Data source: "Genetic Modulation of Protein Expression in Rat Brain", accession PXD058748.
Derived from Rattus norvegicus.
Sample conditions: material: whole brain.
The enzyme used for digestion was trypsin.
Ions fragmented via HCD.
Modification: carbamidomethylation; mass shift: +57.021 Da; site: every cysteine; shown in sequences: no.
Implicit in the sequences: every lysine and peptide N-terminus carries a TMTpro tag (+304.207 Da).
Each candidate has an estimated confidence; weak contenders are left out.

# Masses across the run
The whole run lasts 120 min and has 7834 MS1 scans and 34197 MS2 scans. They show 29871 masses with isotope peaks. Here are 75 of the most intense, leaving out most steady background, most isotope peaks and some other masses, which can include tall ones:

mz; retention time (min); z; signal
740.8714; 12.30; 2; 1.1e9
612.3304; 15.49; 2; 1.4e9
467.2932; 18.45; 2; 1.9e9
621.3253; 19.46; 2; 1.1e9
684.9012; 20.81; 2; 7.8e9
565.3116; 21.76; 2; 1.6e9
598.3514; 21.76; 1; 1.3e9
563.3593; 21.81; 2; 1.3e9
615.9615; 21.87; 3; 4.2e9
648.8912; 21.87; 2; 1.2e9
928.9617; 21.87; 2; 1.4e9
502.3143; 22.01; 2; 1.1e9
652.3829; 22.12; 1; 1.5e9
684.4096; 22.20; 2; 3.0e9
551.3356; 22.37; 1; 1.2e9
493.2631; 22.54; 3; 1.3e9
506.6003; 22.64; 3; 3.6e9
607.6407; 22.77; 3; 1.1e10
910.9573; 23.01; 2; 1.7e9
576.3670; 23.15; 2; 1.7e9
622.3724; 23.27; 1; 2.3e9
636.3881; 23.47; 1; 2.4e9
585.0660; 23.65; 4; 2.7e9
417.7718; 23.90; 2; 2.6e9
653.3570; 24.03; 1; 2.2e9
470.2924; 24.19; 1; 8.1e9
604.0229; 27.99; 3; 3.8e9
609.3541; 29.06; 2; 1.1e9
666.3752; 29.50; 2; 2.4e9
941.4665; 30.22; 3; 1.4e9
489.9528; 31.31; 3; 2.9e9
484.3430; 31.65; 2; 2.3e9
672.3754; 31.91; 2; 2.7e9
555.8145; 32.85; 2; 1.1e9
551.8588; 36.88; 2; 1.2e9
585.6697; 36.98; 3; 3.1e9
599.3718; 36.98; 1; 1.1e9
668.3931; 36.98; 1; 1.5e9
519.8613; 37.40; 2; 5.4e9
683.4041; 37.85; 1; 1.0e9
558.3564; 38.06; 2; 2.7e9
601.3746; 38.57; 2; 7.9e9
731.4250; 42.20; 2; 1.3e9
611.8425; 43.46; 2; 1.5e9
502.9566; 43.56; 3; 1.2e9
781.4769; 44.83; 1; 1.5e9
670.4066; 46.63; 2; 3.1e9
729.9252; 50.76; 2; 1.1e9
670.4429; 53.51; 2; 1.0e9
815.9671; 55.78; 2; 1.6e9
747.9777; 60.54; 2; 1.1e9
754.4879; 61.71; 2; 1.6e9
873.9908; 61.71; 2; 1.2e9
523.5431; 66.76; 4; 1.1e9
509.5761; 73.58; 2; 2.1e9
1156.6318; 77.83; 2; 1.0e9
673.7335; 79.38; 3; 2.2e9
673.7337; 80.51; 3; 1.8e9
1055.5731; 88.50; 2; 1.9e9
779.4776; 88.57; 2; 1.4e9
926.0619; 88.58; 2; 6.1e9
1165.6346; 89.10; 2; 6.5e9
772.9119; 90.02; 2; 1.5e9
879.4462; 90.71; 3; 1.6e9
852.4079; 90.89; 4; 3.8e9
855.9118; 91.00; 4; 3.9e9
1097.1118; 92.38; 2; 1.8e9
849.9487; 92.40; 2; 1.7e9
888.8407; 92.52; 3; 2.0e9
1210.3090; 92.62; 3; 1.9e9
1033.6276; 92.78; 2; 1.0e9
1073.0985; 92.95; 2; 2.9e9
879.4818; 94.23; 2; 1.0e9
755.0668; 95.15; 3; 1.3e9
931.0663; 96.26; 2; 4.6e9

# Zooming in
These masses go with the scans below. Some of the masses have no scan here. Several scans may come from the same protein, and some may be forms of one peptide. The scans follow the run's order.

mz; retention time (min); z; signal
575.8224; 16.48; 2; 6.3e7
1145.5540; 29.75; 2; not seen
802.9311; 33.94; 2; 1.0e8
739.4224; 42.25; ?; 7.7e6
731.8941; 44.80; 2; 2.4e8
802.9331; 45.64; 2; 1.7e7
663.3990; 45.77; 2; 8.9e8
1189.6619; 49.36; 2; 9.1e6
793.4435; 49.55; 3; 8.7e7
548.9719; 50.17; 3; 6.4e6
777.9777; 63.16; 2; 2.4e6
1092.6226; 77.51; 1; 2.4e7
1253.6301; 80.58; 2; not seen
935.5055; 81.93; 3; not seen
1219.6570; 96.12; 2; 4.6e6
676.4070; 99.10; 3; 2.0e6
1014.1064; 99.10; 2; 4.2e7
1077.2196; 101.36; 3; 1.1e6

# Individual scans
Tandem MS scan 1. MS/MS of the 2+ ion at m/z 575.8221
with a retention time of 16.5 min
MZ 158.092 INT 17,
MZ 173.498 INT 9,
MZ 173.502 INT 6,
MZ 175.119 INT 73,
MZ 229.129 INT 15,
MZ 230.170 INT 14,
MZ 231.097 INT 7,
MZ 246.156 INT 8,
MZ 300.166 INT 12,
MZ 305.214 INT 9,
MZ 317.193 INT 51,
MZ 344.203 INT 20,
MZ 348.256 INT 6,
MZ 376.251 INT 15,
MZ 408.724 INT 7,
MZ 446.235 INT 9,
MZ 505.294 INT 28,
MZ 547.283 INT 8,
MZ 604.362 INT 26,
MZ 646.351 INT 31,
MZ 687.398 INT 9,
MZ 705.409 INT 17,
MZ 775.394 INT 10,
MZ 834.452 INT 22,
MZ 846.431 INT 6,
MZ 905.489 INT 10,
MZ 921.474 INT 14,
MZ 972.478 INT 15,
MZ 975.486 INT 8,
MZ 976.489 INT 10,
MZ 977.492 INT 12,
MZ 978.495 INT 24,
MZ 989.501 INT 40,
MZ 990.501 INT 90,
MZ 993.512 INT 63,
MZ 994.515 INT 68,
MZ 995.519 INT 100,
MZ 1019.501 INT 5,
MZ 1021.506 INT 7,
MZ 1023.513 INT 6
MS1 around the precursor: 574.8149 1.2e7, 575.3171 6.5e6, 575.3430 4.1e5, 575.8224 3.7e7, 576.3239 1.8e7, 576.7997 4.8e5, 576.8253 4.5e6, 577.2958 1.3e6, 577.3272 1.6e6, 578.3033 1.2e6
Proposed sequence: AEVTEAAR
Match confidence: 0.99
Alternatives: n/a
From: Plectin (Plec, P30427)
Peak labels:
158.092 → y1-NH3
175.119 → y1
229.129 → y2-NH3
231.097 → internal TE
246.156 → y2
300.166 → y3-NH3
305.214 → intact tag
317.193 → y3
348.256 → a1
376.251 → b1
446.235 → y4
505.294 → b2
547.283 → y5
604.362 → b3
646.351 → y6
687.398 → b4-H2O
705.409 → b4
775.394 → y7
834.452 → b5
905.489 → b6

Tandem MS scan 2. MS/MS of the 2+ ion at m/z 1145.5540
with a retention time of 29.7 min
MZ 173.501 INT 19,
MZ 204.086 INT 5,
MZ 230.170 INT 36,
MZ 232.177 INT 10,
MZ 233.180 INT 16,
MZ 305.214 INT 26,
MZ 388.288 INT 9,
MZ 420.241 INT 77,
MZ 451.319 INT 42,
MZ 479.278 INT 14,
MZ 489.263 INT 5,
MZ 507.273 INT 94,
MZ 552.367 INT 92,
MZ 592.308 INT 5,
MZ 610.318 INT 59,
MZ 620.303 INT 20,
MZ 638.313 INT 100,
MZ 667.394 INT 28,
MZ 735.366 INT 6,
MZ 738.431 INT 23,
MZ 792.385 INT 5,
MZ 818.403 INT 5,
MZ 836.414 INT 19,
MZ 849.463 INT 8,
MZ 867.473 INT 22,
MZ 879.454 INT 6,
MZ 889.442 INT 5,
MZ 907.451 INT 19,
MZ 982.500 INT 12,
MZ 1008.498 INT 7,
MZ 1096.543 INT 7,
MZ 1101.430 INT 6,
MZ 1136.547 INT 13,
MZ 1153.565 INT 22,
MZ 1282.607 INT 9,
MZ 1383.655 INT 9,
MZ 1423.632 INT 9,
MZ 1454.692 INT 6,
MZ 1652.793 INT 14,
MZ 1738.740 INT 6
Proposed sequence: DSMPTATEGNDEADTK
Match confidence: 0.99
Alternatives: n/a
From: Selenocysteine-specific elongation factor (Eefsec, A0A8I6AN39)
Peak labels:
305.214 → intact tag
420.241 → b1
451.319 → y1
479.278 → a2
489.263 → b2-H2O
507.273 → b2
552.367 → y2
610.318 → a3
620.303 → b3-H2O
638.313 → b3
667.394 → y3
735.366 → b4
738.431 → y4
818.403 → b5-H2O
836.414 → b5
849.463 → y5-H2O
867.473 → y5
879.454 → a6
889.442 → b6-H2O
907.451 → b6
982.500 → y6
1008.498 → b7
1096.543 → y7
1136.547 → parent-H2O(2+)
1153.565 → y8
1282.607 → y9
1383.655 → y10
1423.632 → b11
1454.692 → y11
1652.793 → y13
1738.740 → b14

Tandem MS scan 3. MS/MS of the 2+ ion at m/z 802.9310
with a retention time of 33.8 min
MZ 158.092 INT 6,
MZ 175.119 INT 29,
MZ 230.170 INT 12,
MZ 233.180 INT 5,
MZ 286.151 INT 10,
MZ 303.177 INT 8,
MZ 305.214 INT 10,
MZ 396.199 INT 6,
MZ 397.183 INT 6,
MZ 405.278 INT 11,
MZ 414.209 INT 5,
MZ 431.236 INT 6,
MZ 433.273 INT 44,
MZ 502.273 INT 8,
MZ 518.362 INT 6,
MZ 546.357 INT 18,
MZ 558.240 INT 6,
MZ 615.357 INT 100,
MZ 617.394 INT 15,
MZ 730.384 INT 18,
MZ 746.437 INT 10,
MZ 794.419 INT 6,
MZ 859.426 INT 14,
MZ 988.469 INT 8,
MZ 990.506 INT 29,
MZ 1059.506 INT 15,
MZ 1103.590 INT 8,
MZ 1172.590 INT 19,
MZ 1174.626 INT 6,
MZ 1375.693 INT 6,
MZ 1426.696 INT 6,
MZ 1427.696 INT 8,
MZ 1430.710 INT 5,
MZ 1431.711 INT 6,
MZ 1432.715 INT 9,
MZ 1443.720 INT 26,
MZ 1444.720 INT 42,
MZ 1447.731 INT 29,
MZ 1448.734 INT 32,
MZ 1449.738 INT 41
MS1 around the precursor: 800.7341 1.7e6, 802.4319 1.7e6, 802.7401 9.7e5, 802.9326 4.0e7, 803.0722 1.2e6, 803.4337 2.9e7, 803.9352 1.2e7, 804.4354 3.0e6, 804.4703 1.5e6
Proposed sequence: QLAEEDLAQQR
Match confidence: 0.99
Alternatives: n/a
From: Plectin (Plec, P30427)
Peak labels:
158.092 → y1-NH3
175.119 → y1
286.151 → y2-NH3
303.177 → y2
305.214 → intact tag
405.278 → a1
414.209 → y3-NH3
431.236 → y3
433.273 → b1
502.273 → y4
518.362 → a2
546.357 → b2
615.357 → y5
617.394 → b3
730.384 → y6
746.437 → b4
794.419 → parent-NH3(2+)
859.426 → y7
988.469 → y8
990.506 → b6
1059.506 → y9
1103.590 → b7
1172.590 → y10
1174.626 → b8

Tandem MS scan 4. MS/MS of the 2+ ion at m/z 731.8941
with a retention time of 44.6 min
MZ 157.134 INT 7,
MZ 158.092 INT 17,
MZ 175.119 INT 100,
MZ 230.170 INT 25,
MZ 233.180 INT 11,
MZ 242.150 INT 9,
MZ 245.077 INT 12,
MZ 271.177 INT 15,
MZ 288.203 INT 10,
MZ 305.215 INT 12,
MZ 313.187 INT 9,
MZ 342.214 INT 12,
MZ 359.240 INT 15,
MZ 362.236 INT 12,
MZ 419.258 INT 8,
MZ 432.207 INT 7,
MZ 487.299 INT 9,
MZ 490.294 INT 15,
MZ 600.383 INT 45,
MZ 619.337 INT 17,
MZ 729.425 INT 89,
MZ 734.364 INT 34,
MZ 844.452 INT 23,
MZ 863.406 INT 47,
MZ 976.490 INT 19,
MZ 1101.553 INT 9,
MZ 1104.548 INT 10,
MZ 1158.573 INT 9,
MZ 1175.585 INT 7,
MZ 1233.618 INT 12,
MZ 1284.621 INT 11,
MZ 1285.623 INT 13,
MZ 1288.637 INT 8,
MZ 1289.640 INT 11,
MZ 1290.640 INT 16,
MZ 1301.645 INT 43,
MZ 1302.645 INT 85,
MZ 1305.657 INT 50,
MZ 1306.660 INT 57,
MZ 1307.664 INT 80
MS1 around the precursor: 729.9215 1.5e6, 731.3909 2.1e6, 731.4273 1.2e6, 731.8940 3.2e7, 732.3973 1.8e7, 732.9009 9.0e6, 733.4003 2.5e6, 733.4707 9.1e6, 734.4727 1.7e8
Proposed sequence: GGAEDELQALR
Match confidence: 0.99
Alternatives: n/a
From: Plectin (Plec, P30427)
Peak labels:
158.092 → y1-NH3
175.119 → y1
242.150 → internal LQ
245.077 → internal ED
271.177 → y2-NH3
288.203 → y2
305.215 → intact tag
313.187 → internal LQA
342.214 → y3-NH3
359.240 → y3
362.236 → b1
419.258 → b2
487.299 → y4
490.294 → b3
600.383 → y5
619.337 → b4
729.425 → y6
734.364 → b5
844.452 → y7
863.406 → b6
976.490 → b7
1101.553 → y10
1104.548 → b8
1175.585 → b9

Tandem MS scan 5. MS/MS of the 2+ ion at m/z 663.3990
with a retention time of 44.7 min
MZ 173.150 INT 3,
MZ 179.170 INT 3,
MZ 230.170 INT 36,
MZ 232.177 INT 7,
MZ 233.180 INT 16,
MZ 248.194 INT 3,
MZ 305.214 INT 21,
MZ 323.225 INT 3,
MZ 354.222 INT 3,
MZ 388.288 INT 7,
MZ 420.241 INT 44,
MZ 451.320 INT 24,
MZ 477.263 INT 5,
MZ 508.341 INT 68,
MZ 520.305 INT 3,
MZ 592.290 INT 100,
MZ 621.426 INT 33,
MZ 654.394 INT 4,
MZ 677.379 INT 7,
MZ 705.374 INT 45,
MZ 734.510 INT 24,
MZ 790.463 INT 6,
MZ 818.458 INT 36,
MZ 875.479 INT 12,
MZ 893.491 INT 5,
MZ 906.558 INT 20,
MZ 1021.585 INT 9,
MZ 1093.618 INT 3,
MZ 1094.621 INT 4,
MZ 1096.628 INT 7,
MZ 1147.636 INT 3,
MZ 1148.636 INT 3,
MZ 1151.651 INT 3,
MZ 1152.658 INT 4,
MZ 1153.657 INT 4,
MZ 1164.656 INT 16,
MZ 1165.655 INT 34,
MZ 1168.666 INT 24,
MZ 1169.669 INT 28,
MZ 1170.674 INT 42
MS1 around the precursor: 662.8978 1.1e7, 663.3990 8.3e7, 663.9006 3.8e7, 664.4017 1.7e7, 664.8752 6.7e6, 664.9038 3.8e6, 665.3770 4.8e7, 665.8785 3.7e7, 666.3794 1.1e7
Proposed sequence: DGDILGK
Match confidence: 0.99
Alternatives: n/a
From: 10 kDa heat shock protein, mitochondrial (Hspe1, P26772)
Peak labels:
305.214 → intact tag
420.241 → b1
451.320 → y1
477.263 → b2
508.341 → y2
592.290 → b3
621.426 → y3
654.394 → parent-H2O(2+)
677.379 → a4
705.374 → b4
734.510 → y4
790.463 → a5
818.458 → b5
875.479 → b6
906.558 → y6

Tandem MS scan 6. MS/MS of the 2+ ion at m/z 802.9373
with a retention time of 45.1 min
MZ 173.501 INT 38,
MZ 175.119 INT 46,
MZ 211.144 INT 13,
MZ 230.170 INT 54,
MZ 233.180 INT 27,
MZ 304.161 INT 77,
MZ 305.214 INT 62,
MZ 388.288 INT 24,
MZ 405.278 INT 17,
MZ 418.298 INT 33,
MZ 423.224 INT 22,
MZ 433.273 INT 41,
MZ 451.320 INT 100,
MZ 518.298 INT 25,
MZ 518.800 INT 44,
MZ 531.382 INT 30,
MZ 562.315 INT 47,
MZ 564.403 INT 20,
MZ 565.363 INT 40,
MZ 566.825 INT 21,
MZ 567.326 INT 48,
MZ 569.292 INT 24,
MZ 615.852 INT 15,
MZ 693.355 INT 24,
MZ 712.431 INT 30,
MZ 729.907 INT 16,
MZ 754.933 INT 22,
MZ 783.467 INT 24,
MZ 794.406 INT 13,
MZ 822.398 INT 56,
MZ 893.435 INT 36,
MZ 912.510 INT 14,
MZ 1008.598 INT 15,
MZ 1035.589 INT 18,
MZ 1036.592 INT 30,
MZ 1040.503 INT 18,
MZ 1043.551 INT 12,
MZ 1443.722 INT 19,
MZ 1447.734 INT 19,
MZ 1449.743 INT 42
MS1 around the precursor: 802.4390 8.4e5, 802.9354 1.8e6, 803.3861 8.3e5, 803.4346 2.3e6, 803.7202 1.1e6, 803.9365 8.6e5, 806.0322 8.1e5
Proposed sequence: QEMEAFNK
Match confidence: 0.90
Alternatives: n/a
From: Spectrin beta chain, non-erythrocytic 2 (Sptbn2, Q9QWN8)
Peak labels:
305.214 → intact tag
405.278 → a1
433.273 → b1
451.320 → y1
562.315 → b2
565.363 → y2
693.355 → b3
712.431 → y3
783.467 → y4
794.406 → a4
822.398 → b4
893.435 → b5
912.510 → y5
1040.503 → b6
1043.551 → y6

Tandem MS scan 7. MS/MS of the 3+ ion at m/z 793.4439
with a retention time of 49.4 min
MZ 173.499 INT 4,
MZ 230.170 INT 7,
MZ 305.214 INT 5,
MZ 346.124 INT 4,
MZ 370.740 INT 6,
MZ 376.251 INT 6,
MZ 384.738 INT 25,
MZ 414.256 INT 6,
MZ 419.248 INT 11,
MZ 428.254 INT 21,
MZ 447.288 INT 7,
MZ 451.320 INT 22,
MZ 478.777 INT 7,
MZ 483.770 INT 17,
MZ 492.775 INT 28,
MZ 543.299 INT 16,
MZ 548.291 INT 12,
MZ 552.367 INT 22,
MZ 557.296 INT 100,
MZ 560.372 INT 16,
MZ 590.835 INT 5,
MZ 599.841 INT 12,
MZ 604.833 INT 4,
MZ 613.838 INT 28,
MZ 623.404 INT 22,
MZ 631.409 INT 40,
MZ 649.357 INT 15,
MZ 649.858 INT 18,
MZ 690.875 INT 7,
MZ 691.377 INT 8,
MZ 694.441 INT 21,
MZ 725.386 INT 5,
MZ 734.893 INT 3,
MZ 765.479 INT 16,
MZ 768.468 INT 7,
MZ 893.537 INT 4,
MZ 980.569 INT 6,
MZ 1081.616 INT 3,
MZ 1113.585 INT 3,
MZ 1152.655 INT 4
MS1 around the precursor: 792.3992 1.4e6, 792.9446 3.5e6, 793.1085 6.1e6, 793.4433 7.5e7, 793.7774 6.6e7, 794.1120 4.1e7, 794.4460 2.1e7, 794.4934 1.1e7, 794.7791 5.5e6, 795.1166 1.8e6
Proposed sequence: AALAHSEEIATSQAAATK
Match confidence: 0.99
Alternatives: n/a
From: Plectin (Plec, P30427)
Peak labels:
305.214 → intact tag
346.124 → internal SEE
376.251 → b1
384.738 → b5(2+)
419.248 → b6-H2O(2+)
428.254 → b6(2+)
447.288 → b2
451.320 → y1
483.770 → b7-H2O(2+)
492.775 → b7(2+)
548.291 → b8-H2O(2+)
552.367 → y2
557.296 → b8(2+)
560.372 → b3
604.833 → b9-H2O(2+)
613.838 → b9(2+)
623.404 → y3
631.409 → b4
649.357 → b10(2+)
649.858 → b10(2+) iso1
690.875 → b11-H2O(2+)
691.377 → b11-H2O(2+) iso1
694.441 → y4
765.479 → y5
768.468 → b5
893.537 → y6
980.569 → y7
1081.616 → y8
1113.585 → b8
1152.655 → y9

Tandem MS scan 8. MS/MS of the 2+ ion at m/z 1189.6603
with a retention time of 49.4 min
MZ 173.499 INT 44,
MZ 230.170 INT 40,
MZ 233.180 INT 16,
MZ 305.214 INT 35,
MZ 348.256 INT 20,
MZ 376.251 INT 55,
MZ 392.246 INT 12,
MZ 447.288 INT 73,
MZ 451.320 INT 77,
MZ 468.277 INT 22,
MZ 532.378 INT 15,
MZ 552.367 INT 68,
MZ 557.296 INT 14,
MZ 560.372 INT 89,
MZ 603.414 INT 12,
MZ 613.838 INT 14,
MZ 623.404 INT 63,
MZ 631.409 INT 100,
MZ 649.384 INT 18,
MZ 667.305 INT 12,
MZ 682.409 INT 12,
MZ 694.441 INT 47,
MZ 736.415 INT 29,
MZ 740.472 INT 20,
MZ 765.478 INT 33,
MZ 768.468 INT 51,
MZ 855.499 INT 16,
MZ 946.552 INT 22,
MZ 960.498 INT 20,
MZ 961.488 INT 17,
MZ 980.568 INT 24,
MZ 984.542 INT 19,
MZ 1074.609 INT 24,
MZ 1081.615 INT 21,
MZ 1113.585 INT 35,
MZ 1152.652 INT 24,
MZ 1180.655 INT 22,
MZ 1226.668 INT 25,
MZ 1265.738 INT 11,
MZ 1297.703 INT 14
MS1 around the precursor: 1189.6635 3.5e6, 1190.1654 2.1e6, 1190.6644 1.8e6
The same neutral mass as scan 7, at another charge and at about the same time. Recurring here: that scan's y1, y2, y3, y4, y5, y7, y8 and y9.
Proposed sequence: AALAHSEEIATSQAAATK
Match confidence: 0.99
Alternatives: n/a
From: Plectin (Plec, P30427)
Peak labels:
305.214 → intact tag
348.256 → a1
376.251 → b1
447.288 → b2
451.320 → y1
532.378 → a3
552.367 → y2
560.372 → b3
603.414 → a4
613.838 → b9(2+)
623.404 → y3
631.409 → b4
694.441 → y4
740.472 → a5
765.478 → y5
768.468 → b5
855.499 → b6
980.568 → y7
984.542 → b7
1081.615 → y8
1113.585 → b8
1152.652 → y9
1180.655 → parent-H2O(2+)
1226.668 → b9
1265.738 → y10
1297.703 → b10

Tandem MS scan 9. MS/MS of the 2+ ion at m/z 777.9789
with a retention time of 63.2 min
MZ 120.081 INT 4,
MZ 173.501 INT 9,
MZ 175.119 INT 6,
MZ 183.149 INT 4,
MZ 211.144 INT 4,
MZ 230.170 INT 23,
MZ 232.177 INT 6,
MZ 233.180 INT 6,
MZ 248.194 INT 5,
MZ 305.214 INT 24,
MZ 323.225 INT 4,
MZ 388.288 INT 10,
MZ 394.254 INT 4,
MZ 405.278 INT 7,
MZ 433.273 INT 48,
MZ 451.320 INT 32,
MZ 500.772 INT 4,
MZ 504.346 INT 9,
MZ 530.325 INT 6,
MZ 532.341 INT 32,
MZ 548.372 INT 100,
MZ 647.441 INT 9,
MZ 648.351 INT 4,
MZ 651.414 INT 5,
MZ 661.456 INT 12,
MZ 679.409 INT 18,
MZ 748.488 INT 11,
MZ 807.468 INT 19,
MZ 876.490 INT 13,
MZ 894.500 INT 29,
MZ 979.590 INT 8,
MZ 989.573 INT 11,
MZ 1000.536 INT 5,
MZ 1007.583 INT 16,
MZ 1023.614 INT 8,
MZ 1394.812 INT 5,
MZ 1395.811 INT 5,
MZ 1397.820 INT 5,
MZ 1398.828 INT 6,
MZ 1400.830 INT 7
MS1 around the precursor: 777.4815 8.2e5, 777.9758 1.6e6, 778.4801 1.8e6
Proposed sequence: QVFQSLPK
Match confidence: 0.99
Alternatives: n/a
From: Mitochondrial import inner membrane translocase subunit TIM14 (Dnajc19, A6IHT6)
Peak labels:
120.081 → imm F
183.149 → internal LP-CO
211.144 → internal LP
305.214 → intact tag
405.278 → a1
433.273 → b1
451.320 → y1
504.346 → a2
532.341 → b2
548.372 → y2
651.414 → a3
661.456 → y3
679.409 → b3
748.488 → y4
807.468 → b4
876.490 → b5-H2O
894.500 → b5
979.590 → a6
989.573 → b6-H2O
1007.583 → b6
1023.614 → y6

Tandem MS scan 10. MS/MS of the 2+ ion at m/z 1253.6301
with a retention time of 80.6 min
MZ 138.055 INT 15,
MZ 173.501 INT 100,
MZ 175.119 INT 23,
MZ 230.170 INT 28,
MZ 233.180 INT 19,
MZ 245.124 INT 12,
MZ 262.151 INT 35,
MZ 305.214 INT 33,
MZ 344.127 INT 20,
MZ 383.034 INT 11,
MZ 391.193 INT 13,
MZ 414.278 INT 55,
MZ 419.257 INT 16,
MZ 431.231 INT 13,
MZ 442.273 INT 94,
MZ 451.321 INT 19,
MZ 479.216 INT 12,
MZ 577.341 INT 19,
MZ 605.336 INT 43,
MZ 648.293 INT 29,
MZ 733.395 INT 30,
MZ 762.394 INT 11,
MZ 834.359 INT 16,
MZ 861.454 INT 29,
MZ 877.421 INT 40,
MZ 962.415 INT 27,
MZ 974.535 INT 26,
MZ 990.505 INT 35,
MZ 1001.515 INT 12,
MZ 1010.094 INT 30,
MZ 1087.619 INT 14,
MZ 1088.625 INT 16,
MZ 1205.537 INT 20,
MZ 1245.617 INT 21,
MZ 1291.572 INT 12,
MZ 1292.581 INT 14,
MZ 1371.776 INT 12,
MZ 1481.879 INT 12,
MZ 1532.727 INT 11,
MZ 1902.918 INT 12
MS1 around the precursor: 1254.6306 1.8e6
Proposed sequence: HYQQLLQSLEQGEQEESR
Match confidence: 0.99
Alternatives: n/a
From: Plectin (Plec, P30427)
Peak labels:
175.119 → y1
245.124 → y2-NH3
262.151 → y2
305.214 → intact tag
391.193 → y3
414.278 → a1
442.273 → b1
577.341 → a2
605.336 → b2
648.293 → y5
733.395 → b3
834.359 → y7
861.454 → b4
962.415 → y8
974.535 → b5
1087.619 → b6
1088.625 → b6 iso1
1291.572 → y11
1292.581 → y11 iso1
1532.727 → y13

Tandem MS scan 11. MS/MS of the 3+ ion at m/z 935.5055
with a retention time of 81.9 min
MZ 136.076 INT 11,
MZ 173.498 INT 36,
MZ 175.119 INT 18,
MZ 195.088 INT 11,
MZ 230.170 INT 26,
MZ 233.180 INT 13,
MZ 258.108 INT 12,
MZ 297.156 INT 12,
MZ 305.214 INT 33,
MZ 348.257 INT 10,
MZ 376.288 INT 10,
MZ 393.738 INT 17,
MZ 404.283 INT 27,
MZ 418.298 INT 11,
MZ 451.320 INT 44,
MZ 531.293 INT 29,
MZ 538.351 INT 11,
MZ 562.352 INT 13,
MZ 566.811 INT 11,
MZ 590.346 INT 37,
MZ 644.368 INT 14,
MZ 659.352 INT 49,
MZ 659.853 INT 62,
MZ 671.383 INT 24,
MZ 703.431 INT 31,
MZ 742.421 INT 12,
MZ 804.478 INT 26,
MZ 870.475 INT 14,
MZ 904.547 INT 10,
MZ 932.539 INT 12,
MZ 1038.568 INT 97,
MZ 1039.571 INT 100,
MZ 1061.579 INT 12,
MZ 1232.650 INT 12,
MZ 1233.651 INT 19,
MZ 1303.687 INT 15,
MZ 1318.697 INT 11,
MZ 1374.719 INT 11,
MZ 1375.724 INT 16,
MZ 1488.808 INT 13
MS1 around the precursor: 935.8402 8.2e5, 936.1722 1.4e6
Proposed sequence: VGELTQEANALAAGHPAQAPAINTR
Match confidence: 0.99
Alternatives: n/a
From: Spectrin beta chain, non-erythrocytic 2 (Sptbn2, Q9QWN8)
Peak labels:
175.119 → y1
297.156 → internal PAQ
305.214 → intact tag
376.288 → a1
404.283 → b1
562.352 → a3
590.346 → b3
671.383 → y6
703.431 → b4
742.421 → y7
804.478 → b5
870.475 → y8
904.547 → a6
932.539 → b6
1038.568 → y10
1039.571 → y10 iso1
1061.579 → b7
1232.650 → y12
1303.687 → y13
1374.719 → y14
1375.724 → y14 iso1

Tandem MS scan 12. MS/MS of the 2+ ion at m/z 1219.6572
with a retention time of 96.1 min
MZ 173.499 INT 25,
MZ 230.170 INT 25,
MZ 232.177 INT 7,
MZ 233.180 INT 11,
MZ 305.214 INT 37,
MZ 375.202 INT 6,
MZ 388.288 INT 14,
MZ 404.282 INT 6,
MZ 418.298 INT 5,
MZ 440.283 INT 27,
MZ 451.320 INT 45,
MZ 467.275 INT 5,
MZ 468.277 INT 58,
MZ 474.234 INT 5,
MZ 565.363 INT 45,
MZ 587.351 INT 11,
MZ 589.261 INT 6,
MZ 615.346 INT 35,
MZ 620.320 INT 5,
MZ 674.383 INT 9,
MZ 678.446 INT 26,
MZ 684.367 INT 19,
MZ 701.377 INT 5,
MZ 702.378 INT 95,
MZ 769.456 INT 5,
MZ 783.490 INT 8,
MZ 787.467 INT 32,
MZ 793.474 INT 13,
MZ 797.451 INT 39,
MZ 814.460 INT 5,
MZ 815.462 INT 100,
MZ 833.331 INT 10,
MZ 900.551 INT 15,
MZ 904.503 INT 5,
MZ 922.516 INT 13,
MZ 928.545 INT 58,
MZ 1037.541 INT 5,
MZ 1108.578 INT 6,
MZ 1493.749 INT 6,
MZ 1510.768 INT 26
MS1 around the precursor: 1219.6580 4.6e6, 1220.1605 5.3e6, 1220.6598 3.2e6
Proposed sequence: YFSLIPTGFADEDINK
Match confidence: 0.99
Alternatives: n/a
From: ethanolamine kinase (Etnk1, A6IMX1)
Peak labels:
305.214 → intact tag
440.283 → a1
451.320 → y1
468.277 → b1
474.234 → internal PTGFA
565.363 → y2
587.351 → a2
589.261 → internal PTGFAD
615.346 → b2
674.383 → a3
678.446 → y3
684.367 → b3-H2O
702.378 → b3
787.467 → a4
793.474 → y4
797.451 → b4-H2O
815.462 → b4
900.551 → a5
904.503 → y5-H2O
922.516 → y5
928.545 → b5
1037.541 → y6
1108.578 → y7
1493.749 → y11-NH3
1510.768 → y11

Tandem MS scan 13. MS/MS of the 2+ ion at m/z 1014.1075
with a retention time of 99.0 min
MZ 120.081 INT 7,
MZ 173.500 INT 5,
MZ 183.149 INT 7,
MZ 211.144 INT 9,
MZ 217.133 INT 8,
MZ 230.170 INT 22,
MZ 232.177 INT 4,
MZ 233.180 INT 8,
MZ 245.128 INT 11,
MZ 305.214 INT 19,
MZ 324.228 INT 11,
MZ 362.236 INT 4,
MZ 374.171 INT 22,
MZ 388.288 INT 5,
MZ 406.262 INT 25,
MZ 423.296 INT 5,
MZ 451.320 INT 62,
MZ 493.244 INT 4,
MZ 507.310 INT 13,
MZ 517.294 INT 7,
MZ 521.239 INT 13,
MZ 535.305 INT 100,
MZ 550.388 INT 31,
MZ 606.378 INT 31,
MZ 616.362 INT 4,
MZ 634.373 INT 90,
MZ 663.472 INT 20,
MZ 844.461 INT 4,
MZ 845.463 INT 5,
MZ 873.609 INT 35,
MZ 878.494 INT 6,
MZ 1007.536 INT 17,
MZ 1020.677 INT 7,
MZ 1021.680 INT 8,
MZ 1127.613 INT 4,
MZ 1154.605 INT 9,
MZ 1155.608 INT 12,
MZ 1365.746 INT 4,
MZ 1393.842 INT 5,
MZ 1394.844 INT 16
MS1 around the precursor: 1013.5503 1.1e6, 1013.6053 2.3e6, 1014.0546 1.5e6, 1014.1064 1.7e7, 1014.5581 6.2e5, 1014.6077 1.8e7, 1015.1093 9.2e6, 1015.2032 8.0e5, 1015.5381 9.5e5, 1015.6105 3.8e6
Proposed sequence: TEVPFEFPLLVK
Match confidence: 0.99
Alternatives: n/a
From: Vacuolar protein sorting-associated protein 26C (Vps26c, A0A8I6A9V7)
Peak labels:
120.081 → imm F
183.149 → internal PL-CO
211.144 → internal PL
217.133 → internal PF-CO
245.128 → internal PF
305.214 → intact tag
324.228 → internal PLL
374.171 → internal PFE
406.262 → b1
423.296 → internal PLLV
451.320 → y1
507.310 → a2
517.294 → b2-H2O
521.239 → internal PFEF
535.305 → b2
550.388 → y2
606.378 → a3
616.362 → b3-H2O
634.373 → b3
663.472 → y3
873.609 → y5
878.494 → b5
1007.536 → b6
1020.677 → y6
1021.680 → y6 iso1
1154.605 → b7
1155.608 → b7 iso1
1393.842 → y9

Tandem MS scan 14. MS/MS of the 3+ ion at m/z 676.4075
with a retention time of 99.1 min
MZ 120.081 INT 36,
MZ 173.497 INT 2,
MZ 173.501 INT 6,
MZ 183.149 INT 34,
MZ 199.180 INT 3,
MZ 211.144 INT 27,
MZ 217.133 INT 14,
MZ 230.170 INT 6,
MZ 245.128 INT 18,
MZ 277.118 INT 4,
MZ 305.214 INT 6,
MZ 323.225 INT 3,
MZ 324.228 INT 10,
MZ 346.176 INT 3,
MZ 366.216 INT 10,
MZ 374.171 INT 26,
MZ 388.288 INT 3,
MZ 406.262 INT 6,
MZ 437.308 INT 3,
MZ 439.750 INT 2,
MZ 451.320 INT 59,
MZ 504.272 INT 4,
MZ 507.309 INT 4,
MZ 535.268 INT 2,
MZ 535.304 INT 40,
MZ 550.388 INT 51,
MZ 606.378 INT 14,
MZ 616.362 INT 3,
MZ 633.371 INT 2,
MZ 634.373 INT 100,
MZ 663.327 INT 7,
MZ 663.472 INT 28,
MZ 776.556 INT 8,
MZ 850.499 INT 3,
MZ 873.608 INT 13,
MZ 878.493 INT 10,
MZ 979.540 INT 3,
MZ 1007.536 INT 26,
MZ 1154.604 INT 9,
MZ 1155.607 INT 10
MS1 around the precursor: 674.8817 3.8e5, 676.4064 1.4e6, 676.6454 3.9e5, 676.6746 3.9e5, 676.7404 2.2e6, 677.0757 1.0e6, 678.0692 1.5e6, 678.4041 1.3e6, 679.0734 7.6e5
Same neutral mass as scan 13, in a different charge state and at about the same time. Recurring here: scan 13's b3, b5, b6, b7, y1, y2, y3 and y5.
Proposed sequence: TEVPFEFPLLVK
Match confidence: 0.99
Alternatives: n/a
From: Vacuolar protein sorting-associated protein 26C (Vps26c, A0A8I6A9V7)
Peak labels:
120.081 → imm F
183.149 → internal PL-CO
211.144 → internal PL
217.133 → internal PF-CO
245.128 → internal PF
277.118 → internal FE
305.214 → intact tag
324.228 → internal PLL
374.171 → internal PFE
406.262 → b1
437.308 → y5(2+)
451.320 → y1
507.309 → a2
535.304 → b2
550.388 → y2
606.378 → a3
616.362 → b3-H2O
634.373 → b3
663.472 → y3
776.556 → y4
850.499 → a5
873.608 → y5
878.493 → b5
979.540 → a6
1007.536 → b6
1154.604 → b7
1155.607 → b7 iso1

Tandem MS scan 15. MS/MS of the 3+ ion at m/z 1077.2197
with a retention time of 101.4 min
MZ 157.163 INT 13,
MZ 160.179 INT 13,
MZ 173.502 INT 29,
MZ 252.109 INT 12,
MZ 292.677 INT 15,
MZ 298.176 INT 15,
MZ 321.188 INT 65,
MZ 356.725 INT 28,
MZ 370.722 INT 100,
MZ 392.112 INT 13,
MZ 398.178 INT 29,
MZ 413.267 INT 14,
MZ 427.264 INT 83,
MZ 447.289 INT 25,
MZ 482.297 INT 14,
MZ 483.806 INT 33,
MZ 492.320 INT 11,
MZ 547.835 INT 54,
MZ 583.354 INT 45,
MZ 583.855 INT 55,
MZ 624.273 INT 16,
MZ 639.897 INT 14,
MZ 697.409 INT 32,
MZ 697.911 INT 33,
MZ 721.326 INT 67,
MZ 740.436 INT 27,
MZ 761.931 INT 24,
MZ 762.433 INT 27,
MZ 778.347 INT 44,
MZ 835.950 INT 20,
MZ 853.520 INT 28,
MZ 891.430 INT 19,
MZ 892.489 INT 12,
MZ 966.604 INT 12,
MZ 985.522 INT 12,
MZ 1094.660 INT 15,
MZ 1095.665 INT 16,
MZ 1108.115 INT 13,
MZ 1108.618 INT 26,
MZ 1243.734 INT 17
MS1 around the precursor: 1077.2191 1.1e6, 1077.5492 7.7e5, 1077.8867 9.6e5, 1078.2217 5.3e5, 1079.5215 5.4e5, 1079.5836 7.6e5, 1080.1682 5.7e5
Proposed sequence: AAHGVLLQALDEM[Oxidation]LADAEAVLGPPEHNQ
Match confidence: 0.99
Alternatives: n/a
From: Immunity-related GTPase Q (Irgq, A0ABK0M2S5)
Peak labels:
252.109 → internal HN
292.677 → b3(2+)
321.188 → b4(2+)
370.722 → b5(2+)
392.112 → internal DEM[Oxidation]
398.178 → y3
427.264 → b6(2+)
447.289 → b2
483.806 → b7(2+)
547.835 → b8(2+)
583.354 → b9(2+)
583.855 → b9(2+) iso1
624.273 → y5
639.897 → b10(2+)
697.409 → b11(2+)
697.911 → b11(2+) iso1
721.326 → y6
740.436 → b5
761.931 → b12(2+)
762.433 → b12(2+) iso1
778.347 → y7
853.520 → b6
891.430 → y8
966.604 → b7
1094.660 → b8
1095.665 → b8 iso1

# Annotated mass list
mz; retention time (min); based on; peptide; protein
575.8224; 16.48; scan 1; AEVTEAAR; Plec
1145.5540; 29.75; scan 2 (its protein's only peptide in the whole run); DSMPTATEGNDEADTK; Eefsec (rests on one peptide)
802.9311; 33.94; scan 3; QLAEEDLAQQR; Plec
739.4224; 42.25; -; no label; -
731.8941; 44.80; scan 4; GGAEDELQALR; Plec
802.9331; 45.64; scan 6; QEMEAFNK; Sptbn2
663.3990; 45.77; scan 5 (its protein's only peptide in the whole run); DGDILGK; Hspe1 (rests on one peptide)
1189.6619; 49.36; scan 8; AALAHSEEIATSQAAATK; Plec
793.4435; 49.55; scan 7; AALAHSEEIATSQAAATK; Plec
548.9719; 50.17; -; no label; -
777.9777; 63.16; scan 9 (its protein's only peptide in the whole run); QVFQSLPK; Dnajc19 (rests on one peptide)
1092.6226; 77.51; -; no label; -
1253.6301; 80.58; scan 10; HYQQLLQSLEQGEQEESR; Plec
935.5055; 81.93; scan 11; VGELTQEANALAAGHPAQAPAINTR; Sptbn2
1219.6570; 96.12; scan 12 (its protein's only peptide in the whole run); YFSLIPTGFADEDINK; Etnk1 (rests on one peptide)
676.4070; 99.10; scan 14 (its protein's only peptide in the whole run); TEVPFEFPLLVK; Vps26c (rests on one peptide)
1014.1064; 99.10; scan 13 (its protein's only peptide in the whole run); TEVPFEFPLLVK; Vps26c (rests on one peptide)
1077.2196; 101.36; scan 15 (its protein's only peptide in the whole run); AAHGVLLQALDEM[Oxidation]LADAEAVLGPPEHNQ; Irgq (rests on one peptide)

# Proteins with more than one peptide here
- Scans 1, 3, 4, 7, 8 and 10: 5 peptides of Plectin (Plec, P30427). These scans cover residues 1104-1121, 1609-1619, 2354-2361, 2435-2445 and 2747-2764 of its 4687 residues.
- Scans 6 and 11: 2 peptides of Spectrin beta chain, non-erythrocytic 2 (Sptbn2, Q9QWN8). These scans cover residues 1015-1039 and 2229-2236 of its 2388 residues.